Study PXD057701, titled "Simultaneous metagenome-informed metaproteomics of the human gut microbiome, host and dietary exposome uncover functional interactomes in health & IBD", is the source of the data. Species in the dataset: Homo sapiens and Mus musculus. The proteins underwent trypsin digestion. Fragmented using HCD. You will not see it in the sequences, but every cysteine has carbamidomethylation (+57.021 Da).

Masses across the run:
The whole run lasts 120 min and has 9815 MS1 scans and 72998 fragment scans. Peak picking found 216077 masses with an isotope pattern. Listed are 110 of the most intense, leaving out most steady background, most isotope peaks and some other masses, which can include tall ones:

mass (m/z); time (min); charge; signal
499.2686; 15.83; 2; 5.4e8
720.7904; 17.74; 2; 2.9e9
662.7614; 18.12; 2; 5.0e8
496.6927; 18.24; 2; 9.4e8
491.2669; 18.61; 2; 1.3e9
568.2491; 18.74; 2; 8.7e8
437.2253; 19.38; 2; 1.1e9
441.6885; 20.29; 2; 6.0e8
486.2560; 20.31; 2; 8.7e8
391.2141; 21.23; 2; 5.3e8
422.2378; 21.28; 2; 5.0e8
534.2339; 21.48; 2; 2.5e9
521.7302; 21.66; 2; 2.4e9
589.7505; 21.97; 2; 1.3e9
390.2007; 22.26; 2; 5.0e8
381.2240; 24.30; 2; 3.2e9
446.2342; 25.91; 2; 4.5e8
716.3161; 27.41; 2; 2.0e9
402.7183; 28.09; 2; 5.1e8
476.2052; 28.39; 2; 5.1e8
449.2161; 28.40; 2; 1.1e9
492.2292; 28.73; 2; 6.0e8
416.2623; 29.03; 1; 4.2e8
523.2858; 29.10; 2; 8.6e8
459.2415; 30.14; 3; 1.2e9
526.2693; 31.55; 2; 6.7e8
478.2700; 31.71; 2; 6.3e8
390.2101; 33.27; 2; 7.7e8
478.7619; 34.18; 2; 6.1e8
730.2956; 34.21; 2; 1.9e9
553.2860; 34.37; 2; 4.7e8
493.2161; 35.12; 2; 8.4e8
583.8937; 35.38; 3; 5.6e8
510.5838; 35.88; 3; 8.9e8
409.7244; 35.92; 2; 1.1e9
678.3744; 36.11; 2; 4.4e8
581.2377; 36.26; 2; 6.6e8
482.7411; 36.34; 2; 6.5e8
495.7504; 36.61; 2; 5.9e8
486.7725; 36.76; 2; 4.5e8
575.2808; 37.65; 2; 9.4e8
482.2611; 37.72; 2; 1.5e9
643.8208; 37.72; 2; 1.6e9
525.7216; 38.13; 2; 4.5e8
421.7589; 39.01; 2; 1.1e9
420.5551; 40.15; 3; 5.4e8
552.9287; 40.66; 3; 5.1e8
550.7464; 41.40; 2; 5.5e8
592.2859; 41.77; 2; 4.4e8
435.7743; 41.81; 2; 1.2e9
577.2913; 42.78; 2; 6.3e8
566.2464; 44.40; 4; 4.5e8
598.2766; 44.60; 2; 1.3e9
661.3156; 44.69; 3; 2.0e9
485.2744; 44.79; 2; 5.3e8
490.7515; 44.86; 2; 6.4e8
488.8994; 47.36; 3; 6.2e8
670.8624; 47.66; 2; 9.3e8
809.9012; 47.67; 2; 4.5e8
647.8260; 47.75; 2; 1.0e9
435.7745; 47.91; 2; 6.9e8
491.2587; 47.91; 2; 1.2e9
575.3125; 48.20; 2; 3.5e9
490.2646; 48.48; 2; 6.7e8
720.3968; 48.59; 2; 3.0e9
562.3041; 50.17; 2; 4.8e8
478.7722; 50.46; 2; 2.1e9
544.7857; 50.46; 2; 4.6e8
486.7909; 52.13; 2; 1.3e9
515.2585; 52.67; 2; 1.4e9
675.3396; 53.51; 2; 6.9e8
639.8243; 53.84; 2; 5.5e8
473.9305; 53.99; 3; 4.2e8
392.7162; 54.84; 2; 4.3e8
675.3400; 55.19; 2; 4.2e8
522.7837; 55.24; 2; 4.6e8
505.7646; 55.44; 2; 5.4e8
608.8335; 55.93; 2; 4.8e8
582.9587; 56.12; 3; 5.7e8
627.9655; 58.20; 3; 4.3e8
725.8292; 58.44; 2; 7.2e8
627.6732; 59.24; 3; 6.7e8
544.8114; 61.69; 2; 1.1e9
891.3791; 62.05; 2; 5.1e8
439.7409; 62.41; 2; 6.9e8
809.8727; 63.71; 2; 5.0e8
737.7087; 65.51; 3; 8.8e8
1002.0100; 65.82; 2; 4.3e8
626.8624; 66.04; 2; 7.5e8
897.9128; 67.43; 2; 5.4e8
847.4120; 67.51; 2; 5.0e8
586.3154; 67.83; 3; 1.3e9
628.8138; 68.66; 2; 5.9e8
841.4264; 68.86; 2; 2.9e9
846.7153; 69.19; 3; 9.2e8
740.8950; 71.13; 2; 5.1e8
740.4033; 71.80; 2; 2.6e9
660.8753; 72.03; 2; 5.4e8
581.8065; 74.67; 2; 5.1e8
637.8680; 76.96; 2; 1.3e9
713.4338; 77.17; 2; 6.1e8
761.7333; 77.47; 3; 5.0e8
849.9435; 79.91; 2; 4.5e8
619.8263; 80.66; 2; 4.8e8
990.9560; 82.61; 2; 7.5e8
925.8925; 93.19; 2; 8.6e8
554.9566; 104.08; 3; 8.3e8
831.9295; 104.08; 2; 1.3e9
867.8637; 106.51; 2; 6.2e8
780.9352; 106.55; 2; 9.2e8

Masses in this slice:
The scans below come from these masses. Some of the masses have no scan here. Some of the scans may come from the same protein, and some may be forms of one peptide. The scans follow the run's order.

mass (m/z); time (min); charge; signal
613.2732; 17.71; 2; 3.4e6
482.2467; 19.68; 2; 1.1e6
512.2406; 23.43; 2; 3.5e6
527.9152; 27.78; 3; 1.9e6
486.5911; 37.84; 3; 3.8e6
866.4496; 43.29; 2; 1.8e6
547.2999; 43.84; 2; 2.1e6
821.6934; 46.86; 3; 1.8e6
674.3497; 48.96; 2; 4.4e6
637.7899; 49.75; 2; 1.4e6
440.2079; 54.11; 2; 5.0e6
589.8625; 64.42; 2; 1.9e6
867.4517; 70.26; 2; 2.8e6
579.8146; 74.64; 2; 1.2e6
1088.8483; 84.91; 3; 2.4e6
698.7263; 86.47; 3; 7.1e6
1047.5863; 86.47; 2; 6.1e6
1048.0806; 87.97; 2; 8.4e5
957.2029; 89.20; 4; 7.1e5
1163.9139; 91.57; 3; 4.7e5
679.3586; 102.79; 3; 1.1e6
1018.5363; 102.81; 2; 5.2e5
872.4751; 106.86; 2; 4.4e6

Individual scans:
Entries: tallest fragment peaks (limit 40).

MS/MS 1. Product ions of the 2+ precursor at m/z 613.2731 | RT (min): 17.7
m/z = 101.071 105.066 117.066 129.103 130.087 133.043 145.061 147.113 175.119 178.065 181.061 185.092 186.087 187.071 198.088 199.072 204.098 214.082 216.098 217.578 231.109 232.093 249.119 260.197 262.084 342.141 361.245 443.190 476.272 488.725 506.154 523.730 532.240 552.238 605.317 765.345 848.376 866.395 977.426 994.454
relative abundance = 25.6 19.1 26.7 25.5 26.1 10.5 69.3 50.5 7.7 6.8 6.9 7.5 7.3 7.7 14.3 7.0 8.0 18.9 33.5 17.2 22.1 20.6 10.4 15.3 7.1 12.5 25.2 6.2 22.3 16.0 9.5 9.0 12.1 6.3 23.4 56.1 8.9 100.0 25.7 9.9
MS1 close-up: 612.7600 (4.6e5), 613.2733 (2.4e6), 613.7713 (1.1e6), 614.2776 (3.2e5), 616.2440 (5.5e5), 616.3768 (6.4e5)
Match: SGSQTCEDTLK (very strong)
From: Mannose-binding protein A (Mbl1, P39039, Mus musculus)
Peak labels:
* 147.113 = y_1+
* 260.197 = y_2+
* 361.245 = y_3+
* 476.272 = y_4+
* 605.317 = y_5+
* 765.345 = y_6+
* 866.395 = y_7+
* 994.454 = y_8+
* 145.061 = b_2+
* 232.093 = b_3+
* 129.103 = y_1-H2O+
* 130.087 = y_1-NH3+
* 848.376 = y_7-H2O+
* 977.426 = y_8-NH3+
* 488.725 = y_8-H2O++
* 532.240 = y_9-H2O++
* 214.082 = b_3-H2O+
* 342.141 = b_4-H2O+
* 443.190 = b_5-H2O+
* 117.066 = a_2+
* 204.098 = a_3+
* 198.088 = internal SQ-H2O
* 216.098 = internal SQ
* 262.084 = internal TC
* 506.154 = internal TCED
* 101.071 = Imm-Q
* 133.043 = Imm-C(cam)

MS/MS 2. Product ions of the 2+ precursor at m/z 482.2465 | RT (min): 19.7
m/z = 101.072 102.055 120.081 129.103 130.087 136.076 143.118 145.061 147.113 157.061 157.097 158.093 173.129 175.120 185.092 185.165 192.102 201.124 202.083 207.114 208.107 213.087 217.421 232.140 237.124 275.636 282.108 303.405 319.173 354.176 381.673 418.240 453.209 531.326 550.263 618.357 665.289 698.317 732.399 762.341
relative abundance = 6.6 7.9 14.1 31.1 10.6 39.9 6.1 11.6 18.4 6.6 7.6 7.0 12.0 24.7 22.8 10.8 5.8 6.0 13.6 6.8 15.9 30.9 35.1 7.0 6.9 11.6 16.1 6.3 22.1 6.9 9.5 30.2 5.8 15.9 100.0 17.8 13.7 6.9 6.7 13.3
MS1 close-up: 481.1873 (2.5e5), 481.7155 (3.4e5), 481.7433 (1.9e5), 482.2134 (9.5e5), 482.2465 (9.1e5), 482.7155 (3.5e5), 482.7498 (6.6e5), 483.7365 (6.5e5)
Match: GSSNSLVSGR (very strong)
From: Adhesion G-protein coupled receptor G7 (Adgrg7, Q8BM96, Mus musculus)
Peak labels:
* 175.120 = y_1+
* 232.140 = y_2+
* 319.173 = y_3+
* 418.240 = y_4+
* 531.326 = y_5+
* 618.357 = y_6+
* 732.399 = y_7+
* 145.061 = b_2+
* 158.093 = y_1-NH3+

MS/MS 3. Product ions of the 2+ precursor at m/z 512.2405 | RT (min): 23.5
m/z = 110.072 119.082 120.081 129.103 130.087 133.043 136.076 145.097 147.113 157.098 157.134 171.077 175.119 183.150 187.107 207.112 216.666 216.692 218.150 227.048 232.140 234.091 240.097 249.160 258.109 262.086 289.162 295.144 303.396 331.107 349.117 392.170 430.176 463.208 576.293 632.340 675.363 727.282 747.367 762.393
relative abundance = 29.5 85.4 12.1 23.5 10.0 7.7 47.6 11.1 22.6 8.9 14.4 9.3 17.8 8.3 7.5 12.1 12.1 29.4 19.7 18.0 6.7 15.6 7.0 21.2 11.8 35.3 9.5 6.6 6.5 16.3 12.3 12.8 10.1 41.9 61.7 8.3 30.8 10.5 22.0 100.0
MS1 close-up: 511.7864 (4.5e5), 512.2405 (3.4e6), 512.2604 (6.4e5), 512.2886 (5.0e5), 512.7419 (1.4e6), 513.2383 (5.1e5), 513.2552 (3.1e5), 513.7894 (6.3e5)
Match: TCSVIACGR (very strong)
From: Mannose-binding protein A (Mbl1, P39039, Mus musculus)
Peak labels:
* 175.119 = y_1+
* 232.140 = y_2+
* 392.170 = y_3+
* 463.208 = y_4+
* 576.293 = y_5+
* 675.363 = y_6+
* 762.393 = y_7+
* 262.086 = b_2+
* 349.117 = b_3+
* 331.107 = b_3-H2O+
* 430.176 = b_4-H2O+
* 234.091 = a_2+
* 187.107 = internal SV
* 133.043 = Imm-C(cam)

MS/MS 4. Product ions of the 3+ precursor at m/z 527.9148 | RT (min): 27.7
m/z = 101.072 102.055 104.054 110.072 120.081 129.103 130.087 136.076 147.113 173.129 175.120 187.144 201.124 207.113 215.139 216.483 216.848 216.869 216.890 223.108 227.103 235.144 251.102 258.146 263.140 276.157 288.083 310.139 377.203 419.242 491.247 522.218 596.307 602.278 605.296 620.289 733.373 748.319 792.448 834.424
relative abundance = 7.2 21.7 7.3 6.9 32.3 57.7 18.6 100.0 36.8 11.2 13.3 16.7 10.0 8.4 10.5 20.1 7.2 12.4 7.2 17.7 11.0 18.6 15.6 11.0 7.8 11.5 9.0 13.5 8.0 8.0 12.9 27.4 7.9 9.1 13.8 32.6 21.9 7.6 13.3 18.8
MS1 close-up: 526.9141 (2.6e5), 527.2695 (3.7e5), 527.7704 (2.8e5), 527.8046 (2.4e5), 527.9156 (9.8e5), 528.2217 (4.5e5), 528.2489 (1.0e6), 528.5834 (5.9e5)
Match: YKDDPETLENTEK (very strong)
From: ABPA2 (Scgb1b2, O35176, Mus musculus)
Peak labels:
* 147.113 = y_1+
* 276.157 = y_2+
* 377.203 = y_3+
* 491.247 = y_4+
* 620.289 = y_5+
* 733.373 = y_6+
* 834.424 = y_7+
* 522.218 = b_4+
* 310.139 = b_5++
* 748.319 = b_6+
* 129.103 = y_1-H2O+
* 130.087 = y_1-NH3+
* 258.146 = y_2-H2O+
* 602.278 = y_5-H2O+
* 187.144 = internal TL-CO
* 215.139 = internal TL
* 227.103 = internal PE
* 102.055 = Imm-E
* 136.076 = Imm-Y

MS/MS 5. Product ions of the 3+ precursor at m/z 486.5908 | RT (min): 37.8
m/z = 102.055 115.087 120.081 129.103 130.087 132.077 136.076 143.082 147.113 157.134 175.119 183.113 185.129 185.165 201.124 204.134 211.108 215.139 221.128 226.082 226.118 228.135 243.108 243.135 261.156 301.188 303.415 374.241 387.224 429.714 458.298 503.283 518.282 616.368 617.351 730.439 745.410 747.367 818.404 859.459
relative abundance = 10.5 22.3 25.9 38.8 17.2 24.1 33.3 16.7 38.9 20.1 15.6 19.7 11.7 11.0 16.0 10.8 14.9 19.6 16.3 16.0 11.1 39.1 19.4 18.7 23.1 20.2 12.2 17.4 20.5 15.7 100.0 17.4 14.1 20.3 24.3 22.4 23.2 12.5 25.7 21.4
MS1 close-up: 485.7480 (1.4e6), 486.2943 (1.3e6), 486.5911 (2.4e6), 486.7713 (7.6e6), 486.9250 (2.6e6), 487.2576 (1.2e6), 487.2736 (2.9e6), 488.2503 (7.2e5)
Match: no peptide assigned

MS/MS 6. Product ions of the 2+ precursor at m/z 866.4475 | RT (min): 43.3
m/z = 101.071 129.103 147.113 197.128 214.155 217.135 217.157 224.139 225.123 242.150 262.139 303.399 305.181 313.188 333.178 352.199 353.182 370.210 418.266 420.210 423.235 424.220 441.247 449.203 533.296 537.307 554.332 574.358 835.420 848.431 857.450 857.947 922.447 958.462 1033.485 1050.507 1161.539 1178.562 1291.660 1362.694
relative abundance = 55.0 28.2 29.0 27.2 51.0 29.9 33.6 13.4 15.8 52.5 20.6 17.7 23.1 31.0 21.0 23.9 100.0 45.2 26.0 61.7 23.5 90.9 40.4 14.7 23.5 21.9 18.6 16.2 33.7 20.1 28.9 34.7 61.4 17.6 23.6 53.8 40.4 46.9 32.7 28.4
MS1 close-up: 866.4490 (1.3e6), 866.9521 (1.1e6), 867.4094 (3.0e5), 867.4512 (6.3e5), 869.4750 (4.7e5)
Match: QLQALQQSGSSALSADK (very strong)
From: Angiotensin-converting enzyme 2 (Ace2, Q8R0I0, Mus musculus)
Peak labels:
* 147.113 = y_1+
* 262.139 = y_2+
* 333.178 = y_3+
* 420.210 = y_4+
* 533.296 = y_5+
* 835.420 = y_9+
* 922.447 = y_10+
* 1050.507 = y_11+
* 1178.562 = y_12+
* 1291.660 = y_13+
* 1362.694 = y_14+
* 242.150 = b_2+
* 370.210 = b_3+
* 441.247 = b_4+
* 554.332 = b_5+
* 129.103 = y_1-H2O+
* 1033.485 = y_11-NH3+
* 1161.539 = y_12-NH3+
* 224.139 = b_2-H2O+
* 225.123 = b_2-NH3+
* 352.199 = b_3-H2O+
* 353.182 = b_3-NH3+
* 423.235 = b_4-H2O+
* 424.220 = b_4-NH3+
* 537.307 = b_5-NH3+
* 101.071 = a_1+
* 214.155 = a_2+
* 857.450 = precursor-H2O++
* 857.947 = precursor-NH3++
* 313.188 = internal LQA

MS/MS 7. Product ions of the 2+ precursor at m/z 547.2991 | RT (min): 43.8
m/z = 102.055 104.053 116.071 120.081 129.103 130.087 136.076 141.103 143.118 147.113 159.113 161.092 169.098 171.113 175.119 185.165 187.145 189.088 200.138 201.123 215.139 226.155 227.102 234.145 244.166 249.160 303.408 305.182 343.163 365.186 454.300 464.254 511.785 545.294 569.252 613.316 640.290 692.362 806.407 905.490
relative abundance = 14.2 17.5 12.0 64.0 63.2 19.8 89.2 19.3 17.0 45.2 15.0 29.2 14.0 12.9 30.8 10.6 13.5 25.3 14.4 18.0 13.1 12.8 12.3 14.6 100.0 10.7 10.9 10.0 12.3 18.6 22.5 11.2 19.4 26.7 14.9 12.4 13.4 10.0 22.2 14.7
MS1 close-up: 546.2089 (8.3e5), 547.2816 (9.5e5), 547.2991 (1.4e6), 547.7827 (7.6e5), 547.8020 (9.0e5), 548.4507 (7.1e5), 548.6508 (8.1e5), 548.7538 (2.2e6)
Match: APENLDPIPK (very strong)
From: Inter-alpha-trypsin inhibitor heavy chain H2 (Itih2, Q61703, Mus musculus)
Peak labels:
* 147.113 = y_1+
* 244.166 = y_2+
* 454.300 = y_4+
* 511.785 = y_9++
* 169.098 = b_2+
* 640.290 = b_6+
* 129.103 = y_1-H2O+
* 130.087 = y_1-NH3+
* 226.155 = y_2-H2O+
* 141.103 = a_2+
* 343.163 = internal NLD
* 569.252 = internal PENLD
* 102.055 = Imm-E

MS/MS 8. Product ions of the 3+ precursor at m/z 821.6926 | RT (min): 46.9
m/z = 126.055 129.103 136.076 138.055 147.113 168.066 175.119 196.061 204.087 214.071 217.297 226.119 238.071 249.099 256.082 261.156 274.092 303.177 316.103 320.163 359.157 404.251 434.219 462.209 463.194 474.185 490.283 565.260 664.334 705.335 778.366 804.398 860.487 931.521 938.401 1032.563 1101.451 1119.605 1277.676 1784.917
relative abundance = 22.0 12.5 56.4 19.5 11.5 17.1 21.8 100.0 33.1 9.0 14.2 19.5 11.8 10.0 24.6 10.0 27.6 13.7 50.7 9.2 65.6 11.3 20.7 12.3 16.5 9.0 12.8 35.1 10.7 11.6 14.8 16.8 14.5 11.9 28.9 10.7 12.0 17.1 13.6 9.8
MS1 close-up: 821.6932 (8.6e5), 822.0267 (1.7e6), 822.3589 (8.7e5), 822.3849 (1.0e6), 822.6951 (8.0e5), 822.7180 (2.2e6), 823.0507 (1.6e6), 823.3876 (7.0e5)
Match: QHVDPQVTGGNDNYCNVMMQR (very strong)
From: Ribonuclease 4 (Rnase4, Q8C7E4, Mus musculus)
Peak labels:
* 175.119 = y_1+
* 303.177 = y_2+
* 434.219 = y_3+
* 565.260 = y_4+
* 664.334 = y_5+
* 778.366 = y_6+
* 938.401 = y_7+
* 1101.451 = y_8+
* 705.335 = b_6+
* 804.398 = b_7+
* 249.099 = b_2-NH3+
* 462.209 = b_4-H2O+
* 463.194 = b_4-NH3+
* 136.076 = Imm-Y

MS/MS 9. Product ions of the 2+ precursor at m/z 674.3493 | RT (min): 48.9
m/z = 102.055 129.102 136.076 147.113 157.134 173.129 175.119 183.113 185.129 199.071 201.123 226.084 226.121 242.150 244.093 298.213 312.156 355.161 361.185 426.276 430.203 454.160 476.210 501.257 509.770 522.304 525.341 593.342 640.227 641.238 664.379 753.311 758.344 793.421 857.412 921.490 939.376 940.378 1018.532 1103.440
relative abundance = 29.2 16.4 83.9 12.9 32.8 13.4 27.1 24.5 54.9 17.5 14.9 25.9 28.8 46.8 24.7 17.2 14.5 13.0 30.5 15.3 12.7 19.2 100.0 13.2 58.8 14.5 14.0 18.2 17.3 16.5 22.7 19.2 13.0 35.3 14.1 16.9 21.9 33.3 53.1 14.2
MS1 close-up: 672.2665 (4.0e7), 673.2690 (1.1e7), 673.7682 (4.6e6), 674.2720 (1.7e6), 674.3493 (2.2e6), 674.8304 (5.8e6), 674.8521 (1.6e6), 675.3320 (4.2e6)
Match: LSEPQEAAALYR (very strong)
From: Acylamino-acid-releasing enzyme (Apeh, Q8R146, Mus musculus)
Peak labels:
* 175.119 = y_1+
* 522.304 = y_4+
* 593.342 = y_5+
* 664.379 = y_6+
* 793.421 = y_7+
* 1018.532 = y_9+
* 509.770 = y_9++
* 201.123 = b_2+
* 501.257 = y_9-NH3++
* 183.113 = b_2-H2O+
* 312.156 = b_3-H2O+
* 173.129 = a_2+
* 355.161 = internal EPQ
* 102.055 = Imm-E
* 136.076 = Imm-Y

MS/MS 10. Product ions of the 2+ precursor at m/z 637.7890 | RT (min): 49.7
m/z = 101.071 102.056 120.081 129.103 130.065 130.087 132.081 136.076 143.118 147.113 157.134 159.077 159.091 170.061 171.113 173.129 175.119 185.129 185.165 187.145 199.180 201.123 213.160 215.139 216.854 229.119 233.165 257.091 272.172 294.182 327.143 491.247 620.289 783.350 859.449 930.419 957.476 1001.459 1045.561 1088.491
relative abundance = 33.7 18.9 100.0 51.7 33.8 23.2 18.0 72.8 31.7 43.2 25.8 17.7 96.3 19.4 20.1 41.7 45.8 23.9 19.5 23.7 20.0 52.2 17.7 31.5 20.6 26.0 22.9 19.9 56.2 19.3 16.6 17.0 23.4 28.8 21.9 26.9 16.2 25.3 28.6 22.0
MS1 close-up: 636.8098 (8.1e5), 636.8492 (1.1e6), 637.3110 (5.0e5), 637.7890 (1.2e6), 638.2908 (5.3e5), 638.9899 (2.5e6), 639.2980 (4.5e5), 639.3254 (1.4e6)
Match: WSAFYEEQSK (very strong)
From: Angiotensin-converting enzyme 2 (Ace2, Q8R0I0, Mus musculus)
Peak labels:
* 147.113 = y_1+
* 491.247 = y_4+
* 620.289 = y_5+
* 783.350 = y_6+
* 930.419 = y_7+
* 1001.459 = y_8+
* 1088.491 = y_9+
* 129.103 = y_1-H2O+
* 130.087 = y_1-NH3+
* 327.143 = b_3-H2O+
* 101.071 = Imm-Q
* 102.056 = Imm-E
* 120.081 = Imm-F
* 136.076 = Imm-Y
* 159.091 = Imm-W

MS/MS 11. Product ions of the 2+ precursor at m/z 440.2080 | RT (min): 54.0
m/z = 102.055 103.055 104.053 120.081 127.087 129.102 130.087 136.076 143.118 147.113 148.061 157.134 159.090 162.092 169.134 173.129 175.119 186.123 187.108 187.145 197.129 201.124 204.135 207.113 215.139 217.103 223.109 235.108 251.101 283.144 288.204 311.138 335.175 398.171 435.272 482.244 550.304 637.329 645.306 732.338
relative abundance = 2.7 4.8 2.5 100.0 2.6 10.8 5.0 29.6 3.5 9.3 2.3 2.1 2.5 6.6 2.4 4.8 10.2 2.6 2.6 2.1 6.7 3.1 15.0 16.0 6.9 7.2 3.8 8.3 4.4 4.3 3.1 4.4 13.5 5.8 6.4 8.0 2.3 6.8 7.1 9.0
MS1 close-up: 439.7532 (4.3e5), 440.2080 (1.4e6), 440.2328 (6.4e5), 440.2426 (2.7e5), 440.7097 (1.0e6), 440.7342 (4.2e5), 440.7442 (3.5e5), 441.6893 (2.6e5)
Match: FSYFMGK (very strong)
From: Complement component C9 (C9, P06683, Mus musculus)
Peak labels:
* 147.113 = y_1+
* 204.135 = y_2+
* 335.175 = y_3+
* 482.244 = y_4+
* 645.306 = y_5+
* 732.338 = y_6+
* 235.108 = b_2+
* 398.171 = b_3+
* 129.102 = y_1-H2O+
* 130.087 = y_1-NH3+
* 186.123 = y_2-H2O+
* 187.108 = y_2-NH3+
* 207.113 = a_2+
* 223.109 = internal SY-CO
* 251.101 = internal SY
* 283.144 = internal YF-CO
* 311.138 = internal YF
* 104.053 = Imm-M
* 120.081 = Imm-F
* 136.076 = Imm-Y

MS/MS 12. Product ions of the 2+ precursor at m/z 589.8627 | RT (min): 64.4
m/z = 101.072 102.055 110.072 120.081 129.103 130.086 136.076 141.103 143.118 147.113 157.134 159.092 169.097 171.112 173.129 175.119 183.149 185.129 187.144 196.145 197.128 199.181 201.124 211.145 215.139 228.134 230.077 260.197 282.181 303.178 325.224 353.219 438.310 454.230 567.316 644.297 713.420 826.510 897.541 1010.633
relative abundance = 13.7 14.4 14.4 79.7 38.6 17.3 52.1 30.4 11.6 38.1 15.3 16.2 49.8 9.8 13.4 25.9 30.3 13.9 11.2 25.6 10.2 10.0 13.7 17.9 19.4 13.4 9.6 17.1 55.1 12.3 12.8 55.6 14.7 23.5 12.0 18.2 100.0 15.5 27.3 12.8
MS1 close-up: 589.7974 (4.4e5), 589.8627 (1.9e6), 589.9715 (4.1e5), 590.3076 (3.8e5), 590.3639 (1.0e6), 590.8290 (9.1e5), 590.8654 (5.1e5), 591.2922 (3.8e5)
Match: LAPALRWVPR (strong)
From: Uncharacterized protein (Q8CCI1, Mus musculus)
Peak labels:
* 175.119 = y_1+
* 713.420 = y_5+
* 826.510 = y_6+
* 897.541 = y_7+
* 185.129 = b_2+
* 282.181 = b_3+
* 353.219 = b_4+
* 157.134 = a_2+
* 325.224 = a_4+
* 159.092 = Imm-W

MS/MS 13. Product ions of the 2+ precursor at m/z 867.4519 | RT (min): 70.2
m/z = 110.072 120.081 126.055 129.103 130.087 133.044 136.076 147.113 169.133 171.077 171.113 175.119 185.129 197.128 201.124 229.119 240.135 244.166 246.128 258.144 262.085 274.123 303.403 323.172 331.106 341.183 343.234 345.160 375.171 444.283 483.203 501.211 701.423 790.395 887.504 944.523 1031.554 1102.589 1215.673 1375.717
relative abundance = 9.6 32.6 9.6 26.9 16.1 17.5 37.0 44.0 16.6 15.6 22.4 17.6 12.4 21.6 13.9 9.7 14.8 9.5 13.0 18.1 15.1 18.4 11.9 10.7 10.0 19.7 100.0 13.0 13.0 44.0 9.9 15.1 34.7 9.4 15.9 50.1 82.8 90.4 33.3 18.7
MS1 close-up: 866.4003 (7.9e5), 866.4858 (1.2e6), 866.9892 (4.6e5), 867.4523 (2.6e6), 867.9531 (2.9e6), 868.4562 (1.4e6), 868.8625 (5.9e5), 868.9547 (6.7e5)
Match: LGSTCLASGWGSITPVK (very strong)
From: Kallikrein-1 (Klk1, P15947, Mus musculus)
Peak labels:
* 147.113 = y_1+
* 343.234 = y_3+
* 444.283 = y_4+
* 701.423 = y_7+
* 887.504 = y_8+
* 944.523 = y_9+
* 1031.554 = y_10+
* 1102.589 = y_11+
* 1215.673 = y_12+
* 1375.717 = y_13+
* 171.113 = b_2+
* 258.144 = b_3+
* 129.103 = y_1-H2O+
* 130.087 = y_1-NH3+
* 240.135 = b_3-H2O+
* 341.183 = b_4-H2O+
* 501.211 = b_5-H2O+
* 169.133 = internal PV-CO
* 185.129 = internal LA
* 197.128 = internal PV
* 201.124 = internal SI
* 246.128 = internal CL-CO
* 262.085 = internal TC
* 274.123 = internal CL
* 345.160 = internal CLA
* 375.171 = internal TCL
* 133.044 = Imm-C(cam)

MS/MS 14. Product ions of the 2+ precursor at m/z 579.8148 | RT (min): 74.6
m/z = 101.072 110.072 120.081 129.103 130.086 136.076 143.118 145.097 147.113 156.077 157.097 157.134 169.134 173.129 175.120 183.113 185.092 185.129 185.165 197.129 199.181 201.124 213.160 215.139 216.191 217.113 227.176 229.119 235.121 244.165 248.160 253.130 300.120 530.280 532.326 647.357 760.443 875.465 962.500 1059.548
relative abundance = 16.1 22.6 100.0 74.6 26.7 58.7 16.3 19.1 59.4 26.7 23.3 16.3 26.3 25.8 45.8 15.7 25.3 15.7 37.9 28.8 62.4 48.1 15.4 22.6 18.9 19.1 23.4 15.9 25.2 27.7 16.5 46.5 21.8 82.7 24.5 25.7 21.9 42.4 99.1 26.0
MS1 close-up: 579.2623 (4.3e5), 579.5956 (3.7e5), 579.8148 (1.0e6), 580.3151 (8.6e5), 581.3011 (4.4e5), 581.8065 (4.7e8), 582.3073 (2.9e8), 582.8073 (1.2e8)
Match: VPSDLDMLLR (very strong)
From: Phospholipid transfer protein (Pltp, P55065, Mus musculus)
Peak labels:
* 175.120 = y_1+
* 532.326 = y_4+
* 647.357 = y_5+
* 760.443 = y_6+
* 875.465 = y_7+
* 962.500 = y_8+
* 1059.548 = y_9+
* 530.280 = y_9++
* 197.129 = b_2+
* 169.134 = a_2+
* 300.120 = internal PSD

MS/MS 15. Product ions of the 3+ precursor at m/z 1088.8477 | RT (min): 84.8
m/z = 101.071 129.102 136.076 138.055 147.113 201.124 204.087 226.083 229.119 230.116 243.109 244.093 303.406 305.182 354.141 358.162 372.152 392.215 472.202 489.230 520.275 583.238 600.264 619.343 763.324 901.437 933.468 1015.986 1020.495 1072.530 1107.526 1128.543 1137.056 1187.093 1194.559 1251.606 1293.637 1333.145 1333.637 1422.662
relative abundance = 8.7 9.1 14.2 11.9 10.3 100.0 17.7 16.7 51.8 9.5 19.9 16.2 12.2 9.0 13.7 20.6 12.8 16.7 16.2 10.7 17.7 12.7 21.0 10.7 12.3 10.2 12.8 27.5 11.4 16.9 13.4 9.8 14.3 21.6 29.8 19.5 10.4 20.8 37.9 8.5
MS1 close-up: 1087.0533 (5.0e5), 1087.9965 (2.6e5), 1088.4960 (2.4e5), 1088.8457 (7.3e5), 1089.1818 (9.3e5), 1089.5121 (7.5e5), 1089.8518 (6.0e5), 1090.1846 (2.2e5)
Match: DIENQYETQITQIEHEVSSSGQEVQSSAK (very strong)
From: Keratin, type I cytoskeletal 9 (KRT9, P35527, Homo sapiens) (or a close relative)
Peak labels:
* 147.113 = y_1+
* 305.182 = y_3+
* 392.215 = y_4+
* 520.275 = y_5+
* 619.343 = y_6+
* 933.468 = y_9+
* 1020.495 = y_10+
* 1107.526 = y_11+
* 1194.559 = y_12+
* 1293.637 = y_13+
* 1422.662 = y_14+
* 901.437 = y_17++
* 1015.986 = y_19++
* 1072.530 = y_20++
* 1187.093 = y_22++
* 1251.606 = y_23++
* 1333.145 = y_24++
* 229.119 = b_2+
* 358.162 = b_3+
* 472.202 = b_4+
* 600.264 = b_5+
* 763.324 = b_6+
* 129.102 = y_1-H2O+
* 583.238 = b_5-NH3+
* 201.124 = a_2+
* 226.083 = internal EN-H2O
* 230.116 = internal TQ
* 243.109 = internal NQ
* 244.093 = internal EN
* 354.141 = internal ENQ-H2O
* 372.152 = internal ENQ
* 101.071 = Imm-Q
* 136.076 = Imm-Y
* 1333.637 = y_24++ M+1

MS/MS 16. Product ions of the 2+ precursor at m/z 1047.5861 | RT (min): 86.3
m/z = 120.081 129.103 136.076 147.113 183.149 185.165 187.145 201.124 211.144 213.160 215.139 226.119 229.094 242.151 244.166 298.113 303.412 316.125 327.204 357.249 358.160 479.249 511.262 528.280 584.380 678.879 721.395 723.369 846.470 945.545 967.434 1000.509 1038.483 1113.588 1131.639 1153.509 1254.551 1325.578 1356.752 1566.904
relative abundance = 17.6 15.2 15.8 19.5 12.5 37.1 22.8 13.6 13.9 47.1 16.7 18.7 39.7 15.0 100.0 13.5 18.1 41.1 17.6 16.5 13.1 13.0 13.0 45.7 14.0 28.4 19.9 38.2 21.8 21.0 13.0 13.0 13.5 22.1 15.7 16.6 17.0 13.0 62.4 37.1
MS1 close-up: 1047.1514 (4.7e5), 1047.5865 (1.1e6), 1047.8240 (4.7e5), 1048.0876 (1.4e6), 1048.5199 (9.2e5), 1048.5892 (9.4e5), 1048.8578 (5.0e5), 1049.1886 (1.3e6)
Match: LVNNSPLPQSVVFDVQIPK (very strong)
From: Inter-alpha-trypsin inhibitor heavy chain H2 (Itih2, Q61703, Mus musculus)
Peak labels:
* 147.113 = y_1+
* 244.166 = y_2+
* 357.249 = y_3+
* 584.380 = y_5+
* 846.470 = y_7+
* 945.545 = y_8+
* 1131.639 = y_10+
* 1356.752 = y_12+
* 678.879 = y_12++
* 1566.904 = y_14+
* 213.160 = b_2+
* 327.204 = b_3+
* 528.280 = b_5+
* 129.103 = y_1-H2O+
* 721.395 = b_7-NH3+
* 185.165 = a_2+
* 183.149 = internal PL-CO
* 211.144 = internal PL
* 226.119 = internal PQ
* 229.094 = internal NN
* 242.151 = internal QI
* 298.113 = internal NNS-H2O
* 316.125 = internal NNS
* 120.081 = Imm-F

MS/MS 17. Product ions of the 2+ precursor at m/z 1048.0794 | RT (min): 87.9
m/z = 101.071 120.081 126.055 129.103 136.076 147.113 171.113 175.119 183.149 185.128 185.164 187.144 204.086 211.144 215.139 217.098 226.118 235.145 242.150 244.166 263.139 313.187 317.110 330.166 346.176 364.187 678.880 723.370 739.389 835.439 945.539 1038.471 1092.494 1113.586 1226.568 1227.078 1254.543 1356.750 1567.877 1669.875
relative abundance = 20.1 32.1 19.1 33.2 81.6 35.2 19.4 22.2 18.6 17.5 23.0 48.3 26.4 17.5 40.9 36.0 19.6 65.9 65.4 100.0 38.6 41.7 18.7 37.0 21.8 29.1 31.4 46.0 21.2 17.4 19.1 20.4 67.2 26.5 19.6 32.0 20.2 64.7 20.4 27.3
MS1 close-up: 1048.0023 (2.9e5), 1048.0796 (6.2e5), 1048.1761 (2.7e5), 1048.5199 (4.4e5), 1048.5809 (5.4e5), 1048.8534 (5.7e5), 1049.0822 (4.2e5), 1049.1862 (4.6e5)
Match: LVNN(+0.98)SPLPQSVVFDVQIPK (very weak) or LVN(+0.98)NSPLPQSVVFDVQIPK (very weak)
The site of the modification is ambiguous.
From: Inter-alpha-trypsin inhibitor heavy chain H2 (Itih2, Q61703, Mus musculus), if the peptide is right
Peak labels for the leading candidate:
* 147.113 = y_1+
* 244.166 = y_2+
* 945.539 = y_8+
* 1356.750 = y_12+
* 678.880 = y_12++
* 129.103 = y_1-H2O+
* 185.164 = a_2+
* 317.110 = internal NN(+0.98)S
* 101.071 = Imm-Q
* 120.081 = Imm-F

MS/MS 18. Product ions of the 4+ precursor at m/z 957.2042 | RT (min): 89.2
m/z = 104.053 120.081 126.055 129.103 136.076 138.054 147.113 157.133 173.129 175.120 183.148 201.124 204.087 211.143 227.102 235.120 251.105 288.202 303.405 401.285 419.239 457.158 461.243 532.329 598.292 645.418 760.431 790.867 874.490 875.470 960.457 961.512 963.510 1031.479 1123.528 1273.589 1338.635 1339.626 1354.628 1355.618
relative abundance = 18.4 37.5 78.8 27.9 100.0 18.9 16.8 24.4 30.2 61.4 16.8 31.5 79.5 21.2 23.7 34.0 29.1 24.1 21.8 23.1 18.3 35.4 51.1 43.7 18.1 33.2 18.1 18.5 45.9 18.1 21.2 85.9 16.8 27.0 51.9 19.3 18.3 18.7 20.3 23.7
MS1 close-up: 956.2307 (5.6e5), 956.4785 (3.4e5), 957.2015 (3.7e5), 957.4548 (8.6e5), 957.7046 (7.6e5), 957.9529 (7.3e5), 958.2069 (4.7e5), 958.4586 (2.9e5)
Match: AIPHPDFN(+203.08)MSLLNEHTPQPEDDYSNDLMLLR (very weak) or AIPHPDFNMSLLN(+203.08)EHTPQPEDDYSNDLMLLR (very weak)
The site of the modification is ambiguous.
From: Kallikrein-1 (Klk1, P15947, Mus musculus) (or a close relative), if the peptide is right
Peak labels for the leading candidate:
* 175.120 = y_1+
* 288.202 = y_2+
* 401.285 = y_3+
* 532.329 = y_4+
* 645.418 = y_5+
* 760.431 = y_6+
* 874.490 = y_7+
* 961.512 = y_8+
* 1354.628 = y_11+
* 790.867 = y_13++
* 419.239 = b_4+
* 960.457 = b_15++
* 1123.528 = b_18++
* 157.133 = a_2+
* 173.129 = internal SL-CO
* 183.148 = internal IP-CO
* 201.124 = internal SL
* 211.143 = internal IP
* 227.102 = internal PE
* 235.120 = internal PH
* 251.105 = internal YS
* 457.158 = internal PEDD
* 104.053 = Imm-M
* 120.081 = Imm-F
* 136.076 = Imm-Y

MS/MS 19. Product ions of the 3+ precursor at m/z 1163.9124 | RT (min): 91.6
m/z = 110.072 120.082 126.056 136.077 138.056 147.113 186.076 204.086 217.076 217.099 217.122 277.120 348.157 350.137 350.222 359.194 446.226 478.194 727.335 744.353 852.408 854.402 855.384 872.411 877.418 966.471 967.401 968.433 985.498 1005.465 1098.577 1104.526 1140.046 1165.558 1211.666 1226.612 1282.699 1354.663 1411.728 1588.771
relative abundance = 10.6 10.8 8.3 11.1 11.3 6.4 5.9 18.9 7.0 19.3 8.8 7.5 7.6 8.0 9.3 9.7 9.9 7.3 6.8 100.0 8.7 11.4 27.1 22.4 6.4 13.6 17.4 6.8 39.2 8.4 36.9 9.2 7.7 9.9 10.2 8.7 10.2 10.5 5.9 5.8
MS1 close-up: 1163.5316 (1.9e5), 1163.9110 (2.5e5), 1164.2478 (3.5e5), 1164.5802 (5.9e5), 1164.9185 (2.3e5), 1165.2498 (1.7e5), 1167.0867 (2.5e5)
Match: VLHPPPDQENVQYADLDFEAILLQPSNSPDK (very strong)
From: Acylamino-acid-releasing enzyme (Apeh, Q8R146, Mus musculus)
Peak labels:
* 147.113 = y_1+
* 359.194 = y_3+
* 446.226 = y_4+
* 744.353 = y_7+
* 872.411 = y_8+
* 985.498 = y_9+
* 1098.577 = y_10+
* 1211.666 = y_11+
* 1282.699 = y_12+
* 1411.728 = y_13+
* 350.222 = b_3+
* 1226.612 = b_11+
* 1354.663 = b_12+
* 1588.771 = b_14+
* 852.408 = b_15++
* 966.471 = b_17++
* 1104.526 = b_19++
* 1140.046 = b_20++
* 727.335 = y_7-NH3+
* 854.402 = y_8-H2O+
* 855.384 = y_8-NH3+
* 277.120 = internal FE
* 348.157 = internal FEA
* 350.137 = internal YAD
* 478.194 = internal QYAD
* 110.072 = Imm-H
* 120.082 = Imm-F
* 136.077 = Imm-Y

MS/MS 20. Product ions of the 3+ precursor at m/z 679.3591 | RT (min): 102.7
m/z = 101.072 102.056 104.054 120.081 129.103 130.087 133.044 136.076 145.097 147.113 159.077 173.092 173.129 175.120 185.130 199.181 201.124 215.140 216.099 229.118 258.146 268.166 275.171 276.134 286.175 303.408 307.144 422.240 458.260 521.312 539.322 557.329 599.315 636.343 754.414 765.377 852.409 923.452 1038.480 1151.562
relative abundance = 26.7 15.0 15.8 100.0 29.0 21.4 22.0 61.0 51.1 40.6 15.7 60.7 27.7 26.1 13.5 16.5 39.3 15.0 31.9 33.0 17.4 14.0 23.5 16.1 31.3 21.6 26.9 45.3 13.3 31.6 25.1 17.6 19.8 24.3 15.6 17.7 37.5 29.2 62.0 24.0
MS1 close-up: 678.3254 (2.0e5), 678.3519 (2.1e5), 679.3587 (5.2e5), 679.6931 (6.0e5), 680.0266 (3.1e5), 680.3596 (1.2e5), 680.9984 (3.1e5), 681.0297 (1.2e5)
Match: TAIATVSQILDASEDVFQK (very strong)
From: Adhesion G-protein coupled receptor G7 (Adgrg7, Q8BM96, Mus musculus)
Peak labels:
* 147.113 = y_1+
* 275.171 = y_2+
* 422.240 = y_3+
* 521.312 = y_4+
* 636.343 = y_5+
* 765.377 = y_6+
* 852.409 = y_7+
* 923.452 = y_8+
* 1038.480 = y_9+
* 1151.562 = y_10+
* 173.092 = b_2+
* 286.175 = b_3+
* 458.260 = b_5+
* 557.329 = b_6+
* 129.103 = y_1-H2O+
* 130.087 = y_1-NH3+
* 258.146 = y_2-NH3+
* 268.166 = b_3-H2O+
* 539.322 = b_6-H2O+
* 754.414 = b_8-H2O+
* 145.097 = a_2+
* 159.077 = internal AS
* 173.129 = internal TV-CO
* 185.130 = internal AI
* 201.124 = internal TV
* 216.099 = internal SQ
* 229.118 = internal LD
* 276.134 = internal FQ
* 101.072 = Imm-Q
* 102.056 = Imm-E
* 120.081 = Imm-F

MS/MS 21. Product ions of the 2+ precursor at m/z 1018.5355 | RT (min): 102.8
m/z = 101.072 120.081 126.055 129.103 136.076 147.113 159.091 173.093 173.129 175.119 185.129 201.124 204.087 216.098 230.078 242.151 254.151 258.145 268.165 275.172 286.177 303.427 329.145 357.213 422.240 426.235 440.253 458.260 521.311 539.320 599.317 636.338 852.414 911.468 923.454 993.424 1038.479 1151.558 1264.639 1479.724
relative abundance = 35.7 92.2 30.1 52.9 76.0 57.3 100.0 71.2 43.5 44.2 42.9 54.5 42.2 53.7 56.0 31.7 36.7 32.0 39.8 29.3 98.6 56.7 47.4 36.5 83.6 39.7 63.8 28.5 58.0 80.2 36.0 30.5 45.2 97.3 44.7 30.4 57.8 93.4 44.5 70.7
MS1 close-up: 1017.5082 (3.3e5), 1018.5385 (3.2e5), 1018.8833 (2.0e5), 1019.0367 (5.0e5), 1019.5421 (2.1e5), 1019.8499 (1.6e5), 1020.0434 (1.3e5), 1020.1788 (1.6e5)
Same neutral mass as scan 20, at another charge and at about the same time. Recurring here: scan 20's y_2+, y_3+, y_4+, y_5+, y_7+, y_8+, y_9+ and y_10+.
Match: TAIATVSQILDASEDVFQK (very strong)
From: Adhesion G-protein coupled receptor G7 (Adgrg7, Q8BM96, Mus musculus)
Peak labels:
* 147.113 = y_1+
* 275.172 = y_2+
* 422.240 = y_3+
* 521.311 = y_4+
* 636.338 = y_5+
* 852.414 = y_7+
* 923.454 = y_8+
* 1038.479 = y_9+
* 1151.558 = y_10+
* 1264.639 = y_11+
* 1479.724 = y_13+
* 173.093 = b_2+
* 286.177 = b_3+
* 357.213 = b_4+
* 458.260 = b_5+
* 129.103 = y_1-H2O+
* 258.145 = y_2-NH3+
* 268.165 = b_3-H2O+
* 440.253 = b_5-H2O+
* 539.320 = b_6-H2O+
* 173.129 = internal TV-CO
* 185.129 = internal AI
* 201.124 = internal TV
* 216.098 = internal SQ
* 242.151 = internal QI
* 101.072 = Imm-Q
* 120.081 = Imm-F

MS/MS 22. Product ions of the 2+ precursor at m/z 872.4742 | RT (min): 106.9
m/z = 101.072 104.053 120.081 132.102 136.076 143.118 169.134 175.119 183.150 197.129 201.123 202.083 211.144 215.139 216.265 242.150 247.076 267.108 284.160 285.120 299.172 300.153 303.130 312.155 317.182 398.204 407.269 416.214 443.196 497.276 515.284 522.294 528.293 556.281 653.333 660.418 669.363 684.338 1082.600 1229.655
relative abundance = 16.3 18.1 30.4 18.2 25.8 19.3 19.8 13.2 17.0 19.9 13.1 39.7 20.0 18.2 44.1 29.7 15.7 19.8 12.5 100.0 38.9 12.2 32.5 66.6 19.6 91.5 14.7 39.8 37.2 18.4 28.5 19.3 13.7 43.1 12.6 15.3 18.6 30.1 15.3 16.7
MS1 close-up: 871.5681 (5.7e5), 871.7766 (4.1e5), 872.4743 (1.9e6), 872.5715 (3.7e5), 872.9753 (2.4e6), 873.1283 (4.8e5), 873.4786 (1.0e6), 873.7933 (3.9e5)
Match: NSTIVFPLPVDMLQGI (strong)
From: Stomatin (Stom, P54116, Mus musculus)
Peak labels:
* 132.102 = y_1+
* 317.182 = y_3+
* 1082.600 = y_10+
* 1229.655 = y_11+
* 202.083 = b_2+
* 303.130 = b_3+
* 416.214 = b_4+
* 515.284 = b_5+
* 299.172 = y_3-H2O+
* 300.153 = y_3-NH3+
* 285.120 = b_3-H2O+
* 398.204 = b_4-H2O+
* 497.276 = b_5-H2O+
* 169.134 = internal PV-CO
* 183.150 = internal PL-CO
* 197.129 = internal PV
* 211.144 = internal PL
* 215.139 = internal TI
* 242.150 = internal LQ
* 247.076 = internal DM
* 312.155 = internal PVD
* 407.269 = internal PLPV
* 443.196 = internal PVDM
* 522.294 = internal PLPVD
* 556.281 = internal PVDML
* 653.333 = internal PLPVDM
* 684.338 = internal PVDMLQ
* 101.072 = Imm-Q
* 104.053 = Imm-M
* 120.081 = Imm-F

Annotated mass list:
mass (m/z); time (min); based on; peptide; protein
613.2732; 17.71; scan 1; SGSQTCEDTLK; Mbl1
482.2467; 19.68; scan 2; GSSNSLVSGR; Adgrg7
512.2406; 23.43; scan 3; TCSVIACGR; Mbl1
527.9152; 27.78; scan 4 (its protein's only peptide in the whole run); YKDDPETLENTEK; Scgb1b2 (rests on one peptide)
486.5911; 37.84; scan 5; no label; -
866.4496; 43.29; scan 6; QLQALQQSGSSALSADK; Ace2
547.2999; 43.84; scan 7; APENLDPIPK; Itih2
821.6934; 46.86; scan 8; QHVDPQVTGGNDNYCNVMMQR; Rnase4
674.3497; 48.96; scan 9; LSEPQEAAALYR; Apeh
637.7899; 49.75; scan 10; WSAFYEEQSK; Ace2
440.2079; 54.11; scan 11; FSYFMGK; C9
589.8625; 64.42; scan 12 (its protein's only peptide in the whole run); LAPALRWVPR; Uncharacterized protein (Q8CCI1) (rests on one peptide)
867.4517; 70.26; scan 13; LGSTCLASGWGSITPVK; Klk1
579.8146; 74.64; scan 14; VPSDLDMLLR; Pltp
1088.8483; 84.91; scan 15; DIENQYETQITQIEHEVSSSGQEVQSSAK; KRT9 (or a close relative)
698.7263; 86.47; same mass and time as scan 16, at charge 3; LVNNSPLPQSVVFDVQIPK; Itih2
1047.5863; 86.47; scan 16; LVNNSPLPQSVVFDVQIPK; Itih2
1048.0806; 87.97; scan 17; LVNN(+0.98)SPLPQSVVFDVQIPK (only a guess); Itih2, if the peptide is right
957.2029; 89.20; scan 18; AIPHPDFN(+203.08)MSLLNEHTPQPEDDYSNDLMLLR (only a guess); Klk1 (or a close relative), if the peptide is right
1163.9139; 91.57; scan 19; VLHPPPDQENVQYADLDFEAILLQPSNSPDK; Apeh
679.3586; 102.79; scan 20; TAIATVSQILDASEDVFQK; Adgrg7
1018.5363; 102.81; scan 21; TAIATVSQILDASEDVFQK; Adgrg7
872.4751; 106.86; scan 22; NSTIVFPLPVDMLQGI; Stom

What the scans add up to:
- Scans 1 and 3: 2 peptides of Mannose-binding protein A (Mbl1, P39039, Mus musculus). These scans cover residues 19-38 of its 239 residues.
- Scans 2, 20 and 21: 2 peptides of Adhesion G-protein coupled receptor G7 (Adgrg7, Q8BM96, Mus musculus). These scans cover residues 202-220 and 276-285 of its 785 residues.
- Scans 6 and 10: 2 peptides of Angiotensin-converting enzyme 2 (Ace2, Q8R0I0, Mus musculus). These scans cover residues 69-78 and 96-112 of its 805 residues.
- Scans 7 and 16: 2 peptides of Inter-alpha-trypsin inhibitor heavy chain H2 (Itih2, Q61703, Mus musculus). These scans cover residues 94-112 and 300-309 of its 946 residues. Scan 17 may belong here too.
- Scans 9 and 19: 2 peptides of Acylamino-acid-releasing enzyme (Apeh, Q8R146, Mus musculus). These scans cover residues 7-18 and 467-497 of its 732 residues.